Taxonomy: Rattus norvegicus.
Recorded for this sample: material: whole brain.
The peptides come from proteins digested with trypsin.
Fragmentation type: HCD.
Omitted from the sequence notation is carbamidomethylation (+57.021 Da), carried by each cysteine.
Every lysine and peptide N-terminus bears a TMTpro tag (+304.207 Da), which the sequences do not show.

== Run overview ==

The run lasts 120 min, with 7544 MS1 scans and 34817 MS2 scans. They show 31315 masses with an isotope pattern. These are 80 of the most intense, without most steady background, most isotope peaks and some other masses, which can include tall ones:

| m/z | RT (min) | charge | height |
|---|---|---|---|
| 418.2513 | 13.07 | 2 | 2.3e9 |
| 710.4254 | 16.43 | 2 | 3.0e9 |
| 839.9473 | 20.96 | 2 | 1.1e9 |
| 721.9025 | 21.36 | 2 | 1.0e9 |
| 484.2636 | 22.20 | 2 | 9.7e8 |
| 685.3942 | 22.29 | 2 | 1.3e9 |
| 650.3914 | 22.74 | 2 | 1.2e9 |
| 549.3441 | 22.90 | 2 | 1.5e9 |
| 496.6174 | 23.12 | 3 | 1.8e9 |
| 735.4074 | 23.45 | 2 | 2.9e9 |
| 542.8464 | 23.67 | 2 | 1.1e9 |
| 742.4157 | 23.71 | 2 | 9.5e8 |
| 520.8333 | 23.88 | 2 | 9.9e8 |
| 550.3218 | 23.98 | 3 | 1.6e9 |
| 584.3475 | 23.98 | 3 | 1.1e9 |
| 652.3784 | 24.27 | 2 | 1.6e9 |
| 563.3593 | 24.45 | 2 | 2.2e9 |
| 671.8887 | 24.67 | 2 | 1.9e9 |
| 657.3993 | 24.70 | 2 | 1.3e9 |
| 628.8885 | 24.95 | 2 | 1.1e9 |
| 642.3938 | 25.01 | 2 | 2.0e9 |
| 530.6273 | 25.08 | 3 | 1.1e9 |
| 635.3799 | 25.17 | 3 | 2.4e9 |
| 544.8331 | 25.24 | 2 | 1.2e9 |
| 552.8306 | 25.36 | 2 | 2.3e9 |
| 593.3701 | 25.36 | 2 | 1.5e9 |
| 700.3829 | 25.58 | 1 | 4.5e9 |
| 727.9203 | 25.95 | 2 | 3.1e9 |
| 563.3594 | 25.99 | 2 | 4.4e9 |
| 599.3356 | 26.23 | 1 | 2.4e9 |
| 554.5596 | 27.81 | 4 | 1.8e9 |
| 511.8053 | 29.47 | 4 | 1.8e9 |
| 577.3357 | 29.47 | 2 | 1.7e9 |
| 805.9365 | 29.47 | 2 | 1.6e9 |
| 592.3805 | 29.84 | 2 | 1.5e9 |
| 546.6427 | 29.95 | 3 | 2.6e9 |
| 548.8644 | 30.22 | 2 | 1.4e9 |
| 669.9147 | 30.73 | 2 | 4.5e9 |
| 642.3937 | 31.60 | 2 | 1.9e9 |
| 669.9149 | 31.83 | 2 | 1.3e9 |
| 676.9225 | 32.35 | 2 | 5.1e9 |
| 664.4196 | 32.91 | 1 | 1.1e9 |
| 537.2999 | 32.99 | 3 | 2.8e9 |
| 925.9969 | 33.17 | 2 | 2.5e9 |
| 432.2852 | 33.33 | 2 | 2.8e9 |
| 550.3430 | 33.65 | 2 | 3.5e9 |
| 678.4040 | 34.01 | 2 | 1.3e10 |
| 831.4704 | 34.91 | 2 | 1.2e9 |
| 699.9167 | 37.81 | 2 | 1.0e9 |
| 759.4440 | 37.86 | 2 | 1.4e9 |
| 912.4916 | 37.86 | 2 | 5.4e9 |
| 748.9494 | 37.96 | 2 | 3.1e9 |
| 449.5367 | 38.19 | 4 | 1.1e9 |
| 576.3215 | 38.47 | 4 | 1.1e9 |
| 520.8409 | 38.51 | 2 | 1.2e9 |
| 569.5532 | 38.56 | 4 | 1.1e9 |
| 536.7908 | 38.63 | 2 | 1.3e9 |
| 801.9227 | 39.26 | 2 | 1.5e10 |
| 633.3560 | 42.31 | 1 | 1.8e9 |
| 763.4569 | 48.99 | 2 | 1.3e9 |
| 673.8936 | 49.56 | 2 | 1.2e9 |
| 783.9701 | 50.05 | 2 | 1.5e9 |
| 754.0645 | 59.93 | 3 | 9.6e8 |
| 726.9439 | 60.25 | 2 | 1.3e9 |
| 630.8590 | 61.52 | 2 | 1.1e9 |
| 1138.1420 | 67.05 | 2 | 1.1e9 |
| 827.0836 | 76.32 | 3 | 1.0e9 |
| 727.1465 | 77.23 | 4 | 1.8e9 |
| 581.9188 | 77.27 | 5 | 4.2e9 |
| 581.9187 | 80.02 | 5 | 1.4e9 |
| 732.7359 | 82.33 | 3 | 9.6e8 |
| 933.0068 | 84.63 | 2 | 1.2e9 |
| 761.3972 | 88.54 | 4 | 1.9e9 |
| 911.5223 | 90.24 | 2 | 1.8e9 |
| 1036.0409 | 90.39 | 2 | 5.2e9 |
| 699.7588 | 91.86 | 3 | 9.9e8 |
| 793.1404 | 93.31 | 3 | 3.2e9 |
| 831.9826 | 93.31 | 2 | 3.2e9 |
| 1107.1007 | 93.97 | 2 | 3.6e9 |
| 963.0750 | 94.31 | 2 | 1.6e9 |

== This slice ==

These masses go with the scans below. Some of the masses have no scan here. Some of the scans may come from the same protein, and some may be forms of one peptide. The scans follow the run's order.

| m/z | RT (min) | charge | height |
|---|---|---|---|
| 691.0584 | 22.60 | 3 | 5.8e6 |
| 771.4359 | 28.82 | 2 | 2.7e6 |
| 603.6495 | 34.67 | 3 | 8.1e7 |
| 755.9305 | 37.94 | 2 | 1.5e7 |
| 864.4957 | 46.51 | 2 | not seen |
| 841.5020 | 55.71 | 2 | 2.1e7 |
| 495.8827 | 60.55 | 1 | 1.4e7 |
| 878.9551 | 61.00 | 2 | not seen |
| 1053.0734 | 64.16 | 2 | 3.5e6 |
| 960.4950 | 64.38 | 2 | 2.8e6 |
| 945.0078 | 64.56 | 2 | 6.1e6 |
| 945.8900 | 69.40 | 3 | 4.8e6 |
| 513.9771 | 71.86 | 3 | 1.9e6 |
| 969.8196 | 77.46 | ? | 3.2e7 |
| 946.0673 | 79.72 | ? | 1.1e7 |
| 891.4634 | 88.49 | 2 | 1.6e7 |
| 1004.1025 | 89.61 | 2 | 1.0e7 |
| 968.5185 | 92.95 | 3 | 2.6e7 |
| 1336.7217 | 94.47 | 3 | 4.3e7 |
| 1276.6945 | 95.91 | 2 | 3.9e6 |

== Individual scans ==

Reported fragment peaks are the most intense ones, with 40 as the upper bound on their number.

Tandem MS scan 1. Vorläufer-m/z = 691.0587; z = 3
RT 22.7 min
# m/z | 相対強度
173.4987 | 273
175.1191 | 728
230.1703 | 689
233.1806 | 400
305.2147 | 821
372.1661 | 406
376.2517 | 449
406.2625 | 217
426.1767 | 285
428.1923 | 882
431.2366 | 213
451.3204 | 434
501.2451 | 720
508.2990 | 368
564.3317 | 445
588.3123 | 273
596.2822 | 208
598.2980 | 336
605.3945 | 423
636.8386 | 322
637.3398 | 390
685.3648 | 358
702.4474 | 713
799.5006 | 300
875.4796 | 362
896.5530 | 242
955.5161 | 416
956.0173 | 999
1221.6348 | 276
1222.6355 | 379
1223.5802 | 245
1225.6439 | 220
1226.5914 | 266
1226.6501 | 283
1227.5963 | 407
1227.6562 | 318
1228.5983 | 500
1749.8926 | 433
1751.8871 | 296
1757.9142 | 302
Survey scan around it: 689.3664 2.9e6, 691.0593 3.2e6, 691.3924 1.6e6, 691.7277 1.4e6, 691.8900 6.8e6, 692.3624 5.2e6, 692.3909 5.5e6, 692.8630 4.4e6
Annotated peaks: [(305.2147, "tag ion"), (406.2625, "b1"), (451.3204, "y1"), (508.2990, "b7++"), (564.3317, "b3"), (588.3123, "b8++"), (605.3945, "y3"), (636.8386, "b9++"), (637.3398, "b9++ 13C"), (685.3648, "b10++"), (702.4474, "y4"), (799.5006, "y5"), (896.5530, "y6")]
Proposed peptide: TGTPTRPCPPPPGK
Match confidence: 99%
Close rivals: nothing close
Source protein: Epidermal growth factor receptor pathway substrate 15 (Eps15, A0A8I5YC99)

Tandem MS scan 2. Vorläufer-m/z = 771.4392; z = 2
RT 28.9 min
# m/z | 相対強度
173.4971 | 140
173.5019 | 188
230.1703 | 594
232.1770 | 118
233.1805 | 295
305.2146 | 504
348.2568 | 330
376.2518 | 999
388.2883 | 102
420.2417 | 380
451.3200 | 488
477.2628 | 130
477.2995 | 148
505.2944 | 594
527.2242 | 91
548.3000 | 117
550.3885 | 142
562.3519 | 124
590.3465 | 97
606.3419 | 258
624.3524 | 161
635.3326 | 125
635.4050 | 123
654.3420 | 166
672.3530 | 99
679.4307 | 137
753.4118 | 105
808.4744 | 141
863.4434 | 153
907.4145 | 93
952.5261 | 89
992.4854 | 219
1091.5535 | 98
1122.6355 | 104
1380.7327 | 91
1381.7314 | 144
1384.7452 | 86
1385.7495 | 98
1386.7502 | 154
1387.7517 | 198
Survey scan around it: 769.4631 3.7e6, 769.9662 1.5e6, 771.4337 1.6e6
Annotated peaks: [(305.2146, "tag ion"), (420.2417, "b1"), (451.3200, "y1"), (477.2628, "b2"), (548.3000, "b3"), (550.3885, "y2"), (635.3326, "b4"), (679.4307, "y3"), (808.4744, "y4"), (863.4434, "b6"), (992.4854, "b7"), (1091.5535, "b8"), (1122.6355, "y8")]
Proposed peptide: DGASVEEVK
Match confidence: 99%
Close rivals: nothing close
Source protein: Nuclear autoantigenic sperm protein (Nasp, Q66HD3)

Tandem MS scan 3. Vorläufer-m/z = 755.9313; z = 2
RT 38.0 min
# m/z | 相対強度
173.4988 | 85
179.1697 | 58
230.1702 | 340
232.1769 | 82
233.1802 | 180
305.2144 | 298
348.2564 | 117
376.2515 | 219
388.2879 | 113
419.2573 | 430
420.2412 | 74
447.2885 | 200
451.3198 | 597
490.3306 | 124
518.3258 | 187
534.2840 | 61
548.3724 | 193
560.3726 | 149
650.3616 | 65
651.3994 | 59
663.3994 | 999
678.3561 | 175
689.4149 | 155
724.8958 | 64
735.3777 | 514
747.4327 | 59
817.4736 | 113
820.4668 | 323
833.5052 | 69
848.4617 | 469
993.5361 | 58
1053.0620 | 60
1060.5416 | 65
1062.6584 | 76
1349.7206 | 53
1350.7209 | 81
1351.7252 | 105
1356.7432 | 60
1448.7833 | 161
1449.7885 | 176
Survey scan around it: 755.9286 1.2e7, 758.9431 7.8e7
Annotated peaks: [(305.2144, "tag ion"), (419.2573, "b1"), (451.3198, "y1"), (490.3306, "a2"), (518.3258, "b2"), (650.3616, "a3"), (663.3994, "y3"), (678.3561, "b3"), (735.3777, "b4"), (820.4668, "a5"), (833.5052, "y5"), (848.4617, "b5"), (993.5361, "y6"), (1060.5416, "b7")]
Proposed peptide: NVCGIPDK
Match confidence: 99%
Close rivals: nothing close
Source protein: MAM domain-containing glycosylphosphatidylinositol anchor protein 1 (Mdga1, P85171)

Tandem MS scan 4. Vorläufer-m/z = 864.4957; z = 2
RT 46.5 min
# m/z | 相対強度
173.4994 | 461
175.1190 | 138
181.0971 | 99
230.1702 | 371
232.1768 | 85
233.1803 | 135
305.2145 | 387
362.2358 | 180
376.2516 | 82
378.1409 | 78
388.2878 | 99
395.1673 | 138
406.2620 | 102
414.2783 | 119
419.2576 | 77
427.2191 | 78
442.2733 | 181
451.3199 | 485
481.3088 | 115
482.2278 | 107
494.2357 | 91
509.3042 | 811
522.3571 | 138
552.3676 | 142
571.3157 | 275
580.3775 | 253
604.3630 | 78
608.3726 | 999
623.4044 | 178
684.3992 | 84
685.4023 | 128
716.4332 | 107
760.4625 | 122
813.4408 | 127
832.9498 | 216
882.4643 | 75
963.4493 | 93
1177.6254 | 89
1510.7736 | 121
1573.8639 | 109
Annotated peaks: [(305.2145, "tag ion"), (414.2783, "a1"), (442.2733, "b1"), (451.3199, "y1"), (552.3676, "y2"), (571.3157, "b2"), (684.3992, "b3"), (813.4408, "b4"), (882.4643, "b5-H2O")]
Proposed peptide: HEIESLYTK
Match confidence: 99%
Close rivals: nothing close
Source protein: Serine/threonine-protein kinase WNK1 (Wnk1, Q9JIH7)

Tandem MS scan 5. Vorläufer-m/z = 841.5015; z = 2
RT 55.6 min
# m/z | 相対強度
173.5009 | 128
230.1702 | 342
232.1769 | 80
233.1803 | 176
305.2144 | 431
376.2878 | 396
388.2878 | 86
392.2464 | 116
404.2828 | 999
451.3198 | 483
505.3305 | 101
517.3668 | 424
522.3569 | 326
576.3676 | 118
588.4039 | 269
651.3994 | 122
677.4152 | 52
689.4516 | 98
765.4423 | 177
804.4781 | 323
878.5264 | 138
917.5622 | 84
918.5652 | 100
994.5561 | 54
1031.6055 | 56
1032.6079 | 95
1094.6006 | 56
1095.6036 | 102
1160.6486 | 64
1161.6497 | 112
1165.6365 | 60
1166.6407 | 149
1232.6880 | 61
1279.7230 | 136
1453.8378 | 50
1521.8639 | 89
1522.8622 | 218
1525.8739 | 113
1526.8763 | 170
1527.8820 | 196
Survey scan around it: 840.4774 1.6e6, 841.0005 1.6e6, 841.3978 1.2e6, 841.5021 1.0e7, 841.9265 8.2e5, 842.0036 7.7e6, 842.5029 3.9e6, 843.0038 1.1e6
Annotated peaks: [(305.2144, "tag ion"), (376.2878, "a1"), (404.2828, "b1"), (451.3198, "y1"), (505.3305, "y2-NH3"), (517.3668, "b2"), (522.3569, "y2"), (588.4039, "b3"), (651.3994, "y3"), (689.4516, "b4"), (765.4423, "y4"), (804.4781, "b5"), (878.5264, "y5"), (917.5622, "b6"), (1031.6055, "b7"), (1094.6006, "y7"), (1160.6486, "b8"), (1165.6365, "y8")]
Proposed peptide: VIATDINEAK
Match confidence: 99%
Close rivals: nothing close
Source protein: Dehydrogenase/reductase SDR family member 6 (Bdh2, D4A1J4)

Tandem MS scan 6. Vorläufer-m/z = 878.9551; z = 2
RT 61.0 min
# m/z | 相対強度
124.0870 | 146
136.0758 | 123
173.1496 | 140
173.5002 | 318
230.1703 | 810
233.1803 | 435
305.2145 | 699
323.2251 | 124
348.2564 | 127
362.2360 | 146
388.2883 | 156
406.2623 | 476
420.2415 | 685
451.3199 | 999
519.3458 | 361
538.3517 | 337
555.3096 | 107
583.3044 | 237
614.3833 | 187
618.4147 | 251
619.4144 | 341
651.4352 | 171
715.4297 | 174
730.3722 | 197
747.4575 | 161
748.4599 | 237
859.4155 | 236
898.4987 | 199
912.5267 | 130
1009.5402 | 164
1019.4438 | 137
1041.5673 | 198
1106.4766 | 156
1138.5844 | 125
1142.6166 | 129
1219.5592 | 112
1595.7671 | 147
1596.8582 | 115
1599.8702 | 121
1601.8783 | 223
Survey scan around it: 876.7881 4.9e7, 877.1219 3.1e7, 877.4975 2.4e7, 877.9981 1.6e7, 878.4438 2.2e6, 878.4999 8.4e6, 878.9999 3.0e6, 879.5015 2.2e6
Annotated peaks: [(136.0758, "immonium Y"), (305.2145, "tag ion"), (420.2415, "b1"), (451.3199, "y1"), (538.3517, "y2"), (555.3096, "a2"), (583.3044, "b2"), (651.4352, "y3"), (730.3722, "b3"), (859.4155, "b4"), (898.4987, "y5"), (1019.4438, "b5"), (1106.4766, "b6"), (1219.5592, "b7")]
Proposed peptide: DYFECSLSK
Match confidence: 99%
Close rivals: nothing close
Source protein: 3',5'-cyclic-AMP phosphodiesterase 4B (Pde4b, P14646)

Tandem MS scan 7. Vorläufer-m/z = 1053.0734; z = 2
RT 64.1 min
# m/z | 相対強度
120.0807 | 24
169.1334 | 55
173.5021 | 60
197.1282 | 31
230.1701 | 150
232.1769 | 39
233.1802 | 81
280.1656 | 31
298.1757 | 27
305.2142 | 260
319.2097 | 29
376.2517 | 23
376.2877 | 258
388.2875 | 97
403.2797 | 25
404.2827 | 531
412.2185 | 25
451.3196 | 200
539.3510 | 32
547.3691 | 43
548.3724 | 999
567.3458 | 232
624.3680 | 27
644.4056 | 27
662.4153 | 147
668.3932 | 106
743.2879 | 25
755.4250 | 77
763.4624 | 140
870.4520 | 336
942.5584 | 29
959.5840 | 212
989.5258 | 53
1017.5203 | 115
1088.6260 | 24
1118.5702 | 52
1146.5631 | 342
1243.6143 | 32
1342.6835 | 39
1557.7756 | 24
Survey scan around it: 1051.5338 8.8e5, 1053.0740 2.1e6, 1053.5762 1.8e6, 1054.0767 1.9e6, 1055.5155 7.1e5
Annotated peaks: [(120.0807, "immonium F"), (169.1334, "int(PV-CO)"), (197.1282, "int(PV)"), (280.1656, "int(PVT-H2O)"), (298.1757, "int(PVT)"), (305.2142, "tag ion"), (376.2877, "a1"), (404.2827, "b1"), (412.2185, "int(PVTN)"), (451.3196, "y1"), (539.3510, "a2"), (548.3724, "y2"), (567.3458, "b2"), (644.4056, "y3-H2O"), (662.4153, "y3"), (668.3932, "b3"), (755.4250, "b4"), (763.4624, "y4"), (870.4520, "b5"), (942.5584, "y6-NH3"), (959.5840, "y6"), (989.5258, "a6"), (1017.5203, "b6"), (1088.6260, "y7"), (1118.5702, "a7"), (1146.5631, "b7"), (1243.6143, "b8"), (1342.6835, "b9"), (1557.7756, "b11")]
Proposed peptide: VYTSDFEPVTNPK
Match confidence: 99%
Close rivals: nothing close
Source protein: Serine/threonine-protein kinase NLK (Nlk, D3ZSZ3)

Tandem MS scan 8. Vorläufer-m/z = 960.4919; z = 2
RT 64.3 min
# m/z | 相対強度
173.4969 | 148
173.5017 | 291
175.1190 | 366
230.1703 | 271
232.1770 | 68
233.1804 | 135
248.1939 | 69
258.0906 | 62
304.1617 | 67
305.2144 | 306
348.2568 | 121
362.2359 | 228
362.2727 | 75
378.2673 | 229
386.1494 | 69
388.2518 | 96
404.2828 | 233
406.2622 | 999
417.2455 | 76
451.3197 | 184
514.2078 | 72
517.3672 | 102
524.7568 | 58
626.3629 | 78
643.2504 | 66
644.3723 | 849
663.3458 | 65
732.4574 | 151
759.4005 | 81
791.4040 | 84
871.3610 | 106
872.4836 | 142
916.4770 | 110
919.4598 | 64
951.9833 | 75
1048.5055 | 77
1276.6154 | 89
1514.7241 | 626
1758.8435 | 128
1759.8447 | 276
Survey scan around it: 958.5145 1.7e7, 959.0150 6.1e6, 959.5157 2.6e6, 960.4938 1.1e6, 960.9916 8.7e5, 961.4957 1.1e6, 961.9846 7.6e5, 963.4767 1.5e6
Annotated peaks: [(175.1190, "y1"), (258.0906, "int(PC)"), (304.1617, "y2"), (305.2144, "tag ion"), (378.2673, "a1"), (386.1494, "int(PCQ)"), (406.2622, "b1"), (417.2455, "y3"), (514.2078, "int(PCQQ)"), (626.3629, "y5-H2O"), (643.2504, "int(PCQQE)"), (644.3723, "y5"), (663.3458, "b3"), (759.4005, "y6"), (791.4040, "b4"), (872.4836, "y7"), (919.4598, "b5"), (951.9833, "prec-NH3++"), (1048.5055, "b6"), (1276.6154, "b8"), (1514.7241, "y12")]
Proposed peptide: TPCQQELDQVLER
Match confidence: 99%
Close rivals: nothing close
Source protein: Insulin-like growth factor-binding protein 2 (Igfbp2, P12843)

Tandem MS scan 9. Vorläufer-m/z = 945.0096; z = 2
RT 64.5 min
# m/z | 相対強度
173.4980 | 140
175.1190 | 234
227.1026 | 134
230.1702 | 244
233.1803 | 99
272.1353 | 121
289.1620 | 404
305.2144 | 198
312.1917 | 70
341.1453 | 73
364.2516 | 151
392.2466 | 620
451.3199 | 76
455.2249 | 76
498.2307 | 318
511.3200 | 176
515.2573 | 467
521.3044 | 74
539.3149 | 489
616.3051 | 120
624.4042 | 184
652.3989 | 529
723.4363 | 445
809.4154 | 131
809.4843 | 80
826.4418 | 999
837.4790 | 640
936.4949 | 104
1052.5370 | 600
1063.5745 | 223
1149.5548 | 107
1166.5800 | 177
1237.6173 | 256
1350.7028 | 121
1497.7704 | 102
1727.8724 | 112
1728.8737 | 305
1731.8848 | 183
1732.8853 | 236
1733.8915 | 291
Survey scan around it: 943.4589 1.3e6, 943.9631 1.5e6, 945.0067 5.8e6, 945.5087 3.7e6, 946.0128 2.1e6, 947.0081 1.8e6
Annotated peaks: [(175.1190, "y1"), (227.1026, "int(PE)"), (272.1353, "y2-NH3"), (289.1620, "y2"), (305.2144, "tag ion"), (312.1917, "int(PLT)"), (341.1453, "int(NPE)"), (364.2516, "a1"), (392.2466, "b1"), (498.2307, "y4-NH3"), (511.3200, "a2"), (515.2573, "y4"), (521.3044, "b2-H2O"), (539.3149, "b2"), (616.3051, "y5"), (624.4042, "a3"), (652.3989, "b3"), (723.4363, "b4"), (809.4154, "y7-NH3"), (809.4843, "a5"), (826.4418, "y7"), (837.4790, "b5"), (936.4949, "prec-NH3++"), (1052.5370, "y9"), (1063.5745, "b7"), (1149.5548, "y10-NH3"), (1166.5800, "y10"), (1237.6173, "y11"), (1350.7028, "y12"), (1497.7704, "y13")]
Proposed peptide: SFLANPEPLTPENR
Match confidence: 99%
Close rivals: nothing close
Source protein: Double zinc ribbon and ankyrin repeat-containing protein 1 (Dzank1, D4A039)

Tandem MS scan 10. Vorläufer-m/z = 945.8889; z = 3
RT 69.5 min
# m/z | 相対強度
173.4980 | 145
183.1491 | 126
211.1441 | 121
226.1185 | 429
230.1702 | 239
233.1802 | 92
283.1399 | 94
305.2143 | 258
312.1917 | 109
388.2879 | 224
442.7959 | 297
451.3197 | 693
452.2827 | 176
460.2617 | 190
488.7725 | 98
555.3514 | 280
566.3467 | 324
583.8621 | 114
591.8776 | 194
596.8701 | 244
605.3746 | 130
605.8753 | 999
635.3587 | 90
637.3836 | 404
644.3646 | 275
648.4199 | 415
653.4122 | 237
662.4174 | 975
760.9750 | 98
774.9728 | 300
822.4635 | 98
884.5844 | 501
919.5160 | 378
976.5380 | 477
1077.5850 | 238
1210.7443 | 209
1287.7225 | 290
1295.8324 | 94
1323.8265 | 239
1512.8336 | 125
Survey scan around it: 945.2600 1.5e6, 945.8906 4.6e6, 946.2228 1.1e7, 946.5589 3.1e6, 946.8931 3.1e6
Annotated peaks: [(183.1491, "int(IP-CO)"), (211.1441, "int(IP)"), (226.1185, "int(PQ)"), (283.1399, "int(PGQ)"), (305.2143, "tag ion"), (312.1917, "int(TIP)"), (442.7959, "b2++"), (451.3197, "y1"), (452.2827, "b1"), (460.2617, "y6++"), (488.7725, "y7++"), (555.3514, "b4++"), (566.3467, "y2"), (596.8701, "b5-H2O++"), (605.8753, "b5++"), (635.3587, "y10-H2O++"), (637.3836, "y3"), (644.3646, "y10++"), (653.4122, "b6-H2O++"), (662.4174, "b6++"), (774.9728, "b8++"), (822.4635, "y5"), (884.5844, "b2"), (919.5160, "y6"), (976.5380, "y7"), (1077.5850, "y8"), (1210.7443, "b5"), (1287.7225, "y10"), (1295.8324, "a6"), (1323.8265, "b6"), (1512.8336, "y12")]
Proposed peptide: FKPQTIPQPLTGPGQADK
Match confidence: 99%
Close rivals: nothing close
Source protein: Opioid growth factor receptor (Ogfr, Q9QXY4)

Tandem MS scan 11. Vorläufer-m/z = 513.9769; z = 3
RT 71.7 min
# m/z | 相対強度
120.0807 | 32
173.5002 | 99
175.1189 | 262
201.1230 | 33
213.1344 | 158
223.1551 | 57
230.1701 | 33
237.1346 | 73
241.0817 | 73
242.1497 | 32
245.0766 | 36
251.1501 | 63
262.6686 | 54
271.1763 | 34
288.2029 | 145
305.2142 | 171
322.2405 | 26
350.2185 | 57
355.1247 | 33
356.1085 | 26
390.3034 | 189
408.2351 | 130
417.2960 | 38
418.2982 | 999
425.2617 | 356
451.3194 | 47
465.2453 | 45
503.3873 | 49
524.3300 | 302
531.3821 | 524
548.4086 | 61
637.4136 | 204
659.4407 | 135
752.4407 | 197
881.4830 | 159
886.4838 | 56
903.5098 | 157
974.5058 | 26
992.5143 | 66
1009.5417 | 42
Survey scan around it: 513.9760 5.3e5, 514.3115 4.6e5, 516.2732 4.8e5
Annotated peaks: [(175.1189, "y1"), (213.1344, "y3++"), (223.1551, "int(HI-CO)"), (237.1346, "int(VH)"), (242.1497, "int(LQ)"), (245.0766, "int(ED)"), (251.1501, "int(HI)"), (262.6686, "y4++"), (271.1763, "y2-NH3"), (288.2029, "y2"), (305.2142, "tag ion"), (350.2185, "int(LVH)"), (390.3034, "a1"), (408.2351, "y3-NH3"), (418.2982, "b1"), (425.2617, "y3"), (465.2453, "int(DLVH)"), (503.3873, "a2"), (524.3300, "y4"), (531.3821, "b2"), (637.4136, "y5"), (659.4407, "b3"), (752.4407, "y6"), (881.4830, "y7"), (886.4838, "b5-NH3"), (903.5098, "b5"), (992.5143, "y8-NH3"), (1009.5417, "y8")]
Proposed peptide: LLQEDLVHIR
Match confidence: 99%
Close rivals: nothing close
Source protein: Pleckstrin homology domain containing A7 (Plekha7, A0A8I6A1V7)

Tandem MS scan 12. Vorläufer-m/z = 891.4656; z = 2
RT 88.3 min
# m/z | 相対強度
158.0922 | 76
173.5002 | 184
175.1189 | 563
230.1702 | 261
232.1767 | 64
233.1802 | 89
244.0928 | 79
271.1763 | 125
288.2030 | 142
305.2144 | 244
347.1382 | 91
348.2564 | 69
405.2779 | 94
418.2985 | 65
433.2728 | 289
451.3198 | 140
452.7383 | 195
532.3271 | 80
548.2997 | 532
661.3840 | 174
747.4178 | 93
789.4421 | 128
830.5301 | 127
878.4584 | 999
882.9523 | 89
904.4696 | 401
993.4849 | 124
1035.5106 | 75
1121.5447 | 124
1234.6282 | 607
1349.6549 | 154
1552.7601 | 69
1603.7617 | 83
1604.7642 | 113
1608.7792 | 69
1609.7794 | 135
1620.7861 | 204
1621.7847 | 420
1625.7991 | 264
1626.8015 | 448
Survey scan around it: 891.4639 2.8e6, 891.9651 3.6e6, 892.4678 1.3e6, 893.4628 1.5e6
Annotated peaks: [(158.0922, "y1-NH3"), (175.1189, "y1"), (244.0928, "int(QD)"), (271.1763, "y2-NH3"), (288.2030, "y2"), (305.2144, "tag ion"), (347.1382, "int(MSQ)"), (405.2779, "a1"), (433.2728, "b1"), (532.3271, "y4"), (548.2997, "b2"), (661.3840, "b3"), (747.4178, "y6"), (789.4421, "b4"), (878.4584, "y7"), (882.9523, "prec-NH3++"), (904.4696, "b5"), (993.4849, "y8"), (1035.5106, "b6"), (1121.5447, "y9"), (1234.6282, "y10"), (1349.6549, "y11")]
Proposed peptide: QDLQDMSQMILR
Match confidence: 99%
Close rivals: nothing close
Source protein: Protein-arginine deiminase type-2 (Padi2, P20717)

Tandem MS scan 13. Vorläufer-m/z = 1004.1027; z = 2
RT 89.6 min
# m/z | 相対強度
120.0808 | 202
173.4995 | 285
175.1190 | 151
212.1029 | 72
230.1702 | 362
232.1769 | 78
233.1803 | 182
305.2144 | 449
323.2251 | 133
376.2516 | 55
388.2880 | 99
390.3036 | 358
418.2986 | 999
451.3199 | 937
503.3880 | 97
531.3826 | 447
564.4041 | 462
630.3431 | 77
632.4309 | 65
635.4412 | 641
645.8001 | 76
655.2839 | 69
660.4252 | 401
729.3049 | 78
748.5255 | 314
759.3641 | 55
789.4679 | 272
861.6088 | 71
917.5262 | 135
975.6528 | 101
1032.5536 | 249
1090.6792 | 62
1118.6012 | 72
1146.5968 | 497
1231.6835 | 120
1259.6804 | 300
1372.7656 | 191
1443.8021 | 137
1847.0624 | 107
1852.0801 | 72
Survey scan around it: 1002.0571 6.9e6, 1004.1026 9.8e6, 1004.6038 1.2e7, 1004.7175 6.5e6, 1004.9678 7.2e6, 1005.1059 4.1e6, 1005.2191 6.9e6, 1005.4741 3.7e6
Annotated peaks: [(305.2144, "tag ion"), (390.3036, "a1"), (418.2986, "b1"), (451.3199, "y1"), (503.3880, "a2"), (531.3826, "b2"), (564.4041, "y2"), (632.4309, "a3"), (635.4412, "y3"), (660.4252, "b3"), (748.5255, "y4"), (789.4679, "b4"), (861.6088, "y5"), (917.5262, "b5"), (975.6528, "y6"), (1032.5536, "b6"), (1090.6792, "y7"), (1118.6012, "a7"), (1146.5968, "b7"), (1231.6835, "a8"), (1259.6804, "b8"), (1372.7656, "b9"), (1443.8021, "b10")]
Proposed peptide: LIEEQDNIIALK
Match confidence: 99%
Close rivals: nothing close
Source protein: Guanylate-binding protein 2 (Gbp2, Q63663)

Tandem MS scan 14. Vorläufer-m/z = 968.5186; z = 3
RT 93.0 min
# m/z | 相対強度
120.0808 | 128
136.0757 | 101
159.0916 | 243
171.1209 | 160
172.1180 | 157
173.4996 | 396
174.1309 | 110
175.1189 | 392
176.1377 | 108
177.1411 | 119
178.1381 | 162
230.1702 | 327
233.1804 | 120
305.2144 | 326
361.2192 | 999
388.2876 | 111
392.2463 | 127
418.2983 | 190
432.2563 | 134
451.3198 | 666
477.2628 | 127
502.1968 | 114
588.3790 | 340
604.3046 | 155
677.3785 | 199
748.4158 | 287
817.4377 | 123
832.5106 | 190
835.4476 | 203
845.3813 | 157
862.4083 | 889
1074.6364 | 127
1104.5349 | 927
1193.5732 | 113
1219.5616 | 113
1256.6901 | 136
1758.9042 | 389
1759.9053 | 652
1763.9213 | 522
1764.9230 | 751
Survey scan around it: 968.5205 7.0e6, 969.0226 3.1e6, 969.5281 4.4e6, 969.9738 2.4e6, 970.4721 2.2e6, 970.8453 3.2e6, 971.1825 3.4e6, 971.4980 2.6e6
Annotated peaks: [(159.0916, "immonium W"), (305.2144, "tag ion"), (451.3198, "y1"), (477.2628, "b2"), (588.3790, "y2"), (677.3785, "b4"), (748.4158, "b5"), (817.4377, "b6-H2O"), (835.4476, "b6"), (1193.5732, "b9"), (1256.6901, "y8")]
Proposed peptide: GDSLASWDGILDLPEQNSIHK
Match confidence: 90%
Close rivals: nothing close
Source protein: TBC1 domain family member 23 (Tbc1d23, D4AAH9)

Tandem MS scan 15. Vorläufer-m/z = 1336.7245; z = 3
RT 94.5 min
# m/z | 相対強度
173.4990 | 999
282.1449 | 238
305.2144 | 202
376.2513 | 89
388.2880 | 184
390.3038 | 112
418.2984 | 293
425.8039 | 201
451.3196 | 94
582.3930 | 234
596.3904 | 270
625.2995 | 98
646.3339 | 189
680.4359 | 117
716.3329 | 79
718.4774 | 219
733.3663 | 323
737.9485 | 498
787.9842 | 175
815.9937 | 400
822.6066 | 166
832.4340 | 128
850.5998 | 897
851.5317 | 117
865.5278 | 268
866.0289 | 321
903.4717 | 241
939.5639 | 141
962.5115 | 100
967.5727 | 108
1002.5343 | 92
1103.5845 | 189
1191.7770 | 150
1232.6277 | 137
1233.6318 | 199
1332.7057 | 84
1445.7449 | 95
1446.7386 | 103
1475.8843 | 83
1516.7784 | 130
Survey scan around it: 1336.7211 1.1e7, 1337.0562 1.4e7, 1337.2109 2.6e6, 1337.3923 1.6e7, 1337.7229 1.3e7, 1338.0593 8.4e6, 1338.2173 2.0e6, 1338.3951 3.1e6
Annotated peaks: [(305.2144, "tag ion"), (390.3038, "a1"), (418.2984, "b1"), (425.8039, "b2++"), (596.3904, "b5++"), (625.2995, "int(PPFPAD)"), (646.3339, "y5"), (680.4359, "b7++"), (716.3329, "y6-NH3"), (733.3663, "y6"), (737.9485, "b8++"), (815.9937, "b10++"), (822.6066, "a2"), (832.4340, "y7"), (850.5998, "b2"), (865.5278, "b11++"), (866.0289, "b11++ 13C"), (903.4717, "y8"), (967.5727, "b13++"), (1002.5343, "y9"), (1103.5845, "y10"), (1191.7770, "b5"), (1232.6277, "y11"), (1233.6318, "y11 13C"), (1445.7449, "y13"), (1446.7386, "y13 13C"), (1516.7784, "y14")]
Proposed peptide: LKPPFPADVGVFGCPTTVANVETVAVSPTICR
Match confidence: 99%
Close rivals: nothing close
Source protein: NADH dehydrogenase [ubiquinone] flavoprotein 1, mitochondrial (Ndufv1, A0A8I6ALF5)

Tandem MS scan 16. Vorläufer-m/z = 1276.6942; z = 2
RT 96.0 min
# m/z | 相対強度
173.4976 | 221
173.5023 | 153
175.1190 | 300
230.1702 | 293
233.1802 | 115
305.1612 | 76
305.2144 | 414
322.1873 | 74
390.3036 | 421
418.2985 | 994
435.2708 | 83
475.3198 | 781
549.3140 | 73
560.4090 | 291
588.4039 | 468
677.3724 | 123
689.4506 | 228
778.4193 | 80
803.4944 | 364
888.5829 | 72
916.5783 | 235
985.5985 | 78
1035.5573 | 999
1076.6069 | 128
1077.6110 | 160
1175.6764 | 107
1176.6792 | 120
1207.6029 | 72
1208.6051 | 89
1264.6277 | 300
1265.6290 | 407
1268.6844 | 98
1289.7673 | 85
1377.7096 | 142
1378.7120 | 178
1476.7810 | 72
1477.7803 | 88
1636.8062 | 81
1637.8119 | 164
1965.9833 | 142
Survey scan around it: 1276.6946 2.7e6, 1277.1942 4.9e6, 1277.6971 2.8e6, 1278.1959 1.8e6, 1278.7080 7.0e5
Annotated peaks: [(175.1190, "y1"), (305.1612, "y2-NH3"), (305.2144, "tag ion"), (322.1873, "y2"), (390.3036, "a1"), (418.2985, "b1"), (435.2708, "y3"), (475.3198, "b2"), (549.3140, "y4"), (560.4090, "a3"), (588.4039, "b3"), (677.3724, "y6"), (689.4506, "b4"), (778.4193, "y7"), (803.4944, "b5"), (888.5829, "a6"), (916.5783, "b6"), (1035.5573, "y10"), (1076.6069, "b7"), (1077.6110, "b7 13C"), (1175.6764, "b8"), (1176.6792, "b8 13C"), (1207.6029, "y12"), (1208.6051, "y12 13C"), (1264.6277, "y13"), (1265.6290, "y13 13C"), (1377.7096, "y14"), (1378.7120, "y14 13C"), (1476.7810, "y15"), (1477.7803, "y15 13C"), (1636.8062, "y16")]
Proposed peptide: LGITNLCVIGGDGSLTGANLFR
Match confidence: 99%
Close rivals: nothing close
Source protein: ATP-dependent 6-phosphofructokinase, platelet type (Pfkp, P47860)

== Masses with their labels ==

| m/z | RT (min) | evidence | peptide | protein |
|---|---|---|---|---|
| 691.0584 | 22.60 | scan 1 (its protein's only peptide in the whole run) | TGTPTRPCPPPPGK | Eps15 (rests on one peptide) |
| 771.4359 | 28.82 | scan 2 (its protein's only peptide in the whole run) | DGASVEEVK | Nasp (rests on one peptide) |
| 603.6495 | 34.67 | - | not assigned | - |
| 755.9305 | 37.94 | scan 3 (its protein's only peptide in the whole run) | NVCGIPDK | Mdga1 (rests on one peptide) |
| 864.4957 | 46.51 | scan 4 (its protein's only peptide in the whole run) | HEIESLYTK | Wnk1 (rests on one peptide) |
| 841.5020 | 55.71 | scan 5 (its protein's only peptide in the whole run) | VIATDINEAK | Bdh2 (rests on one peptide) |
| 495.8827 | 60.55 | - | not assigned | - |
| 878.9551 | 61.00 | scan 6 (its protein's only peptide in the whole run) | DYFECSLSK | Pde4b (rests on one peptide) |
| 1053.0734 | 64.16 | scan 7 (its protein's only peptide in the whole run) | VYTSDFEPVTNPK | Nlk (rests on one peptide) |
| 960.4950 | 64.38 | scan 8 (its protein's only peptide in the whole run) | TPCQQELDQVLER | Igfbp2 (rests on one peptide) |
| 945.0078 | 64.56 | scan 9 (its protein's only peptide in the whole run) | SFLANPEPLTPENR | Dzank1 (rests on one peptide) |
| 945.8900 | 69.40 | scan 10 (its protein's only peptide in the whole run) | FKPQTIPQPLTGPGQADK | Ogfr (rests on one peptide) |
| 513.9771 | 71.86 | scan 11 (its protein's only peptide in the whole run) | LLQEDLVHIR | Plekha7 (rests on one peptide) |
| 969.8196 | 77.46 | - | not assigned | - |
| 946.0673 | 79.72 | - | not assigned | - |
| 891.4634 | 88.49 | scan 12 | QDLQDMSQMILR | Padi2 |
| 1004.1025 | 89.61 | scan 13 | LIEEQDNIIALK | Gbp2 |
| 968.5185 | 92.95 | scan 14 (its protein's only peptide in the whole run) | GDSLASWDGILDLPEQNSIHK | Tbc1d23 (rests on one peptide) |
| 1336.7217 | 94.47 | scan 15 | LKPPFPADVGVFGCPTTVANVETVAVSPTICR | Ndufv1 |
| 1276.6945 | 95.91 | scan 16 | LGITNLCVIGGDGSLTGANLFR | Pfkp |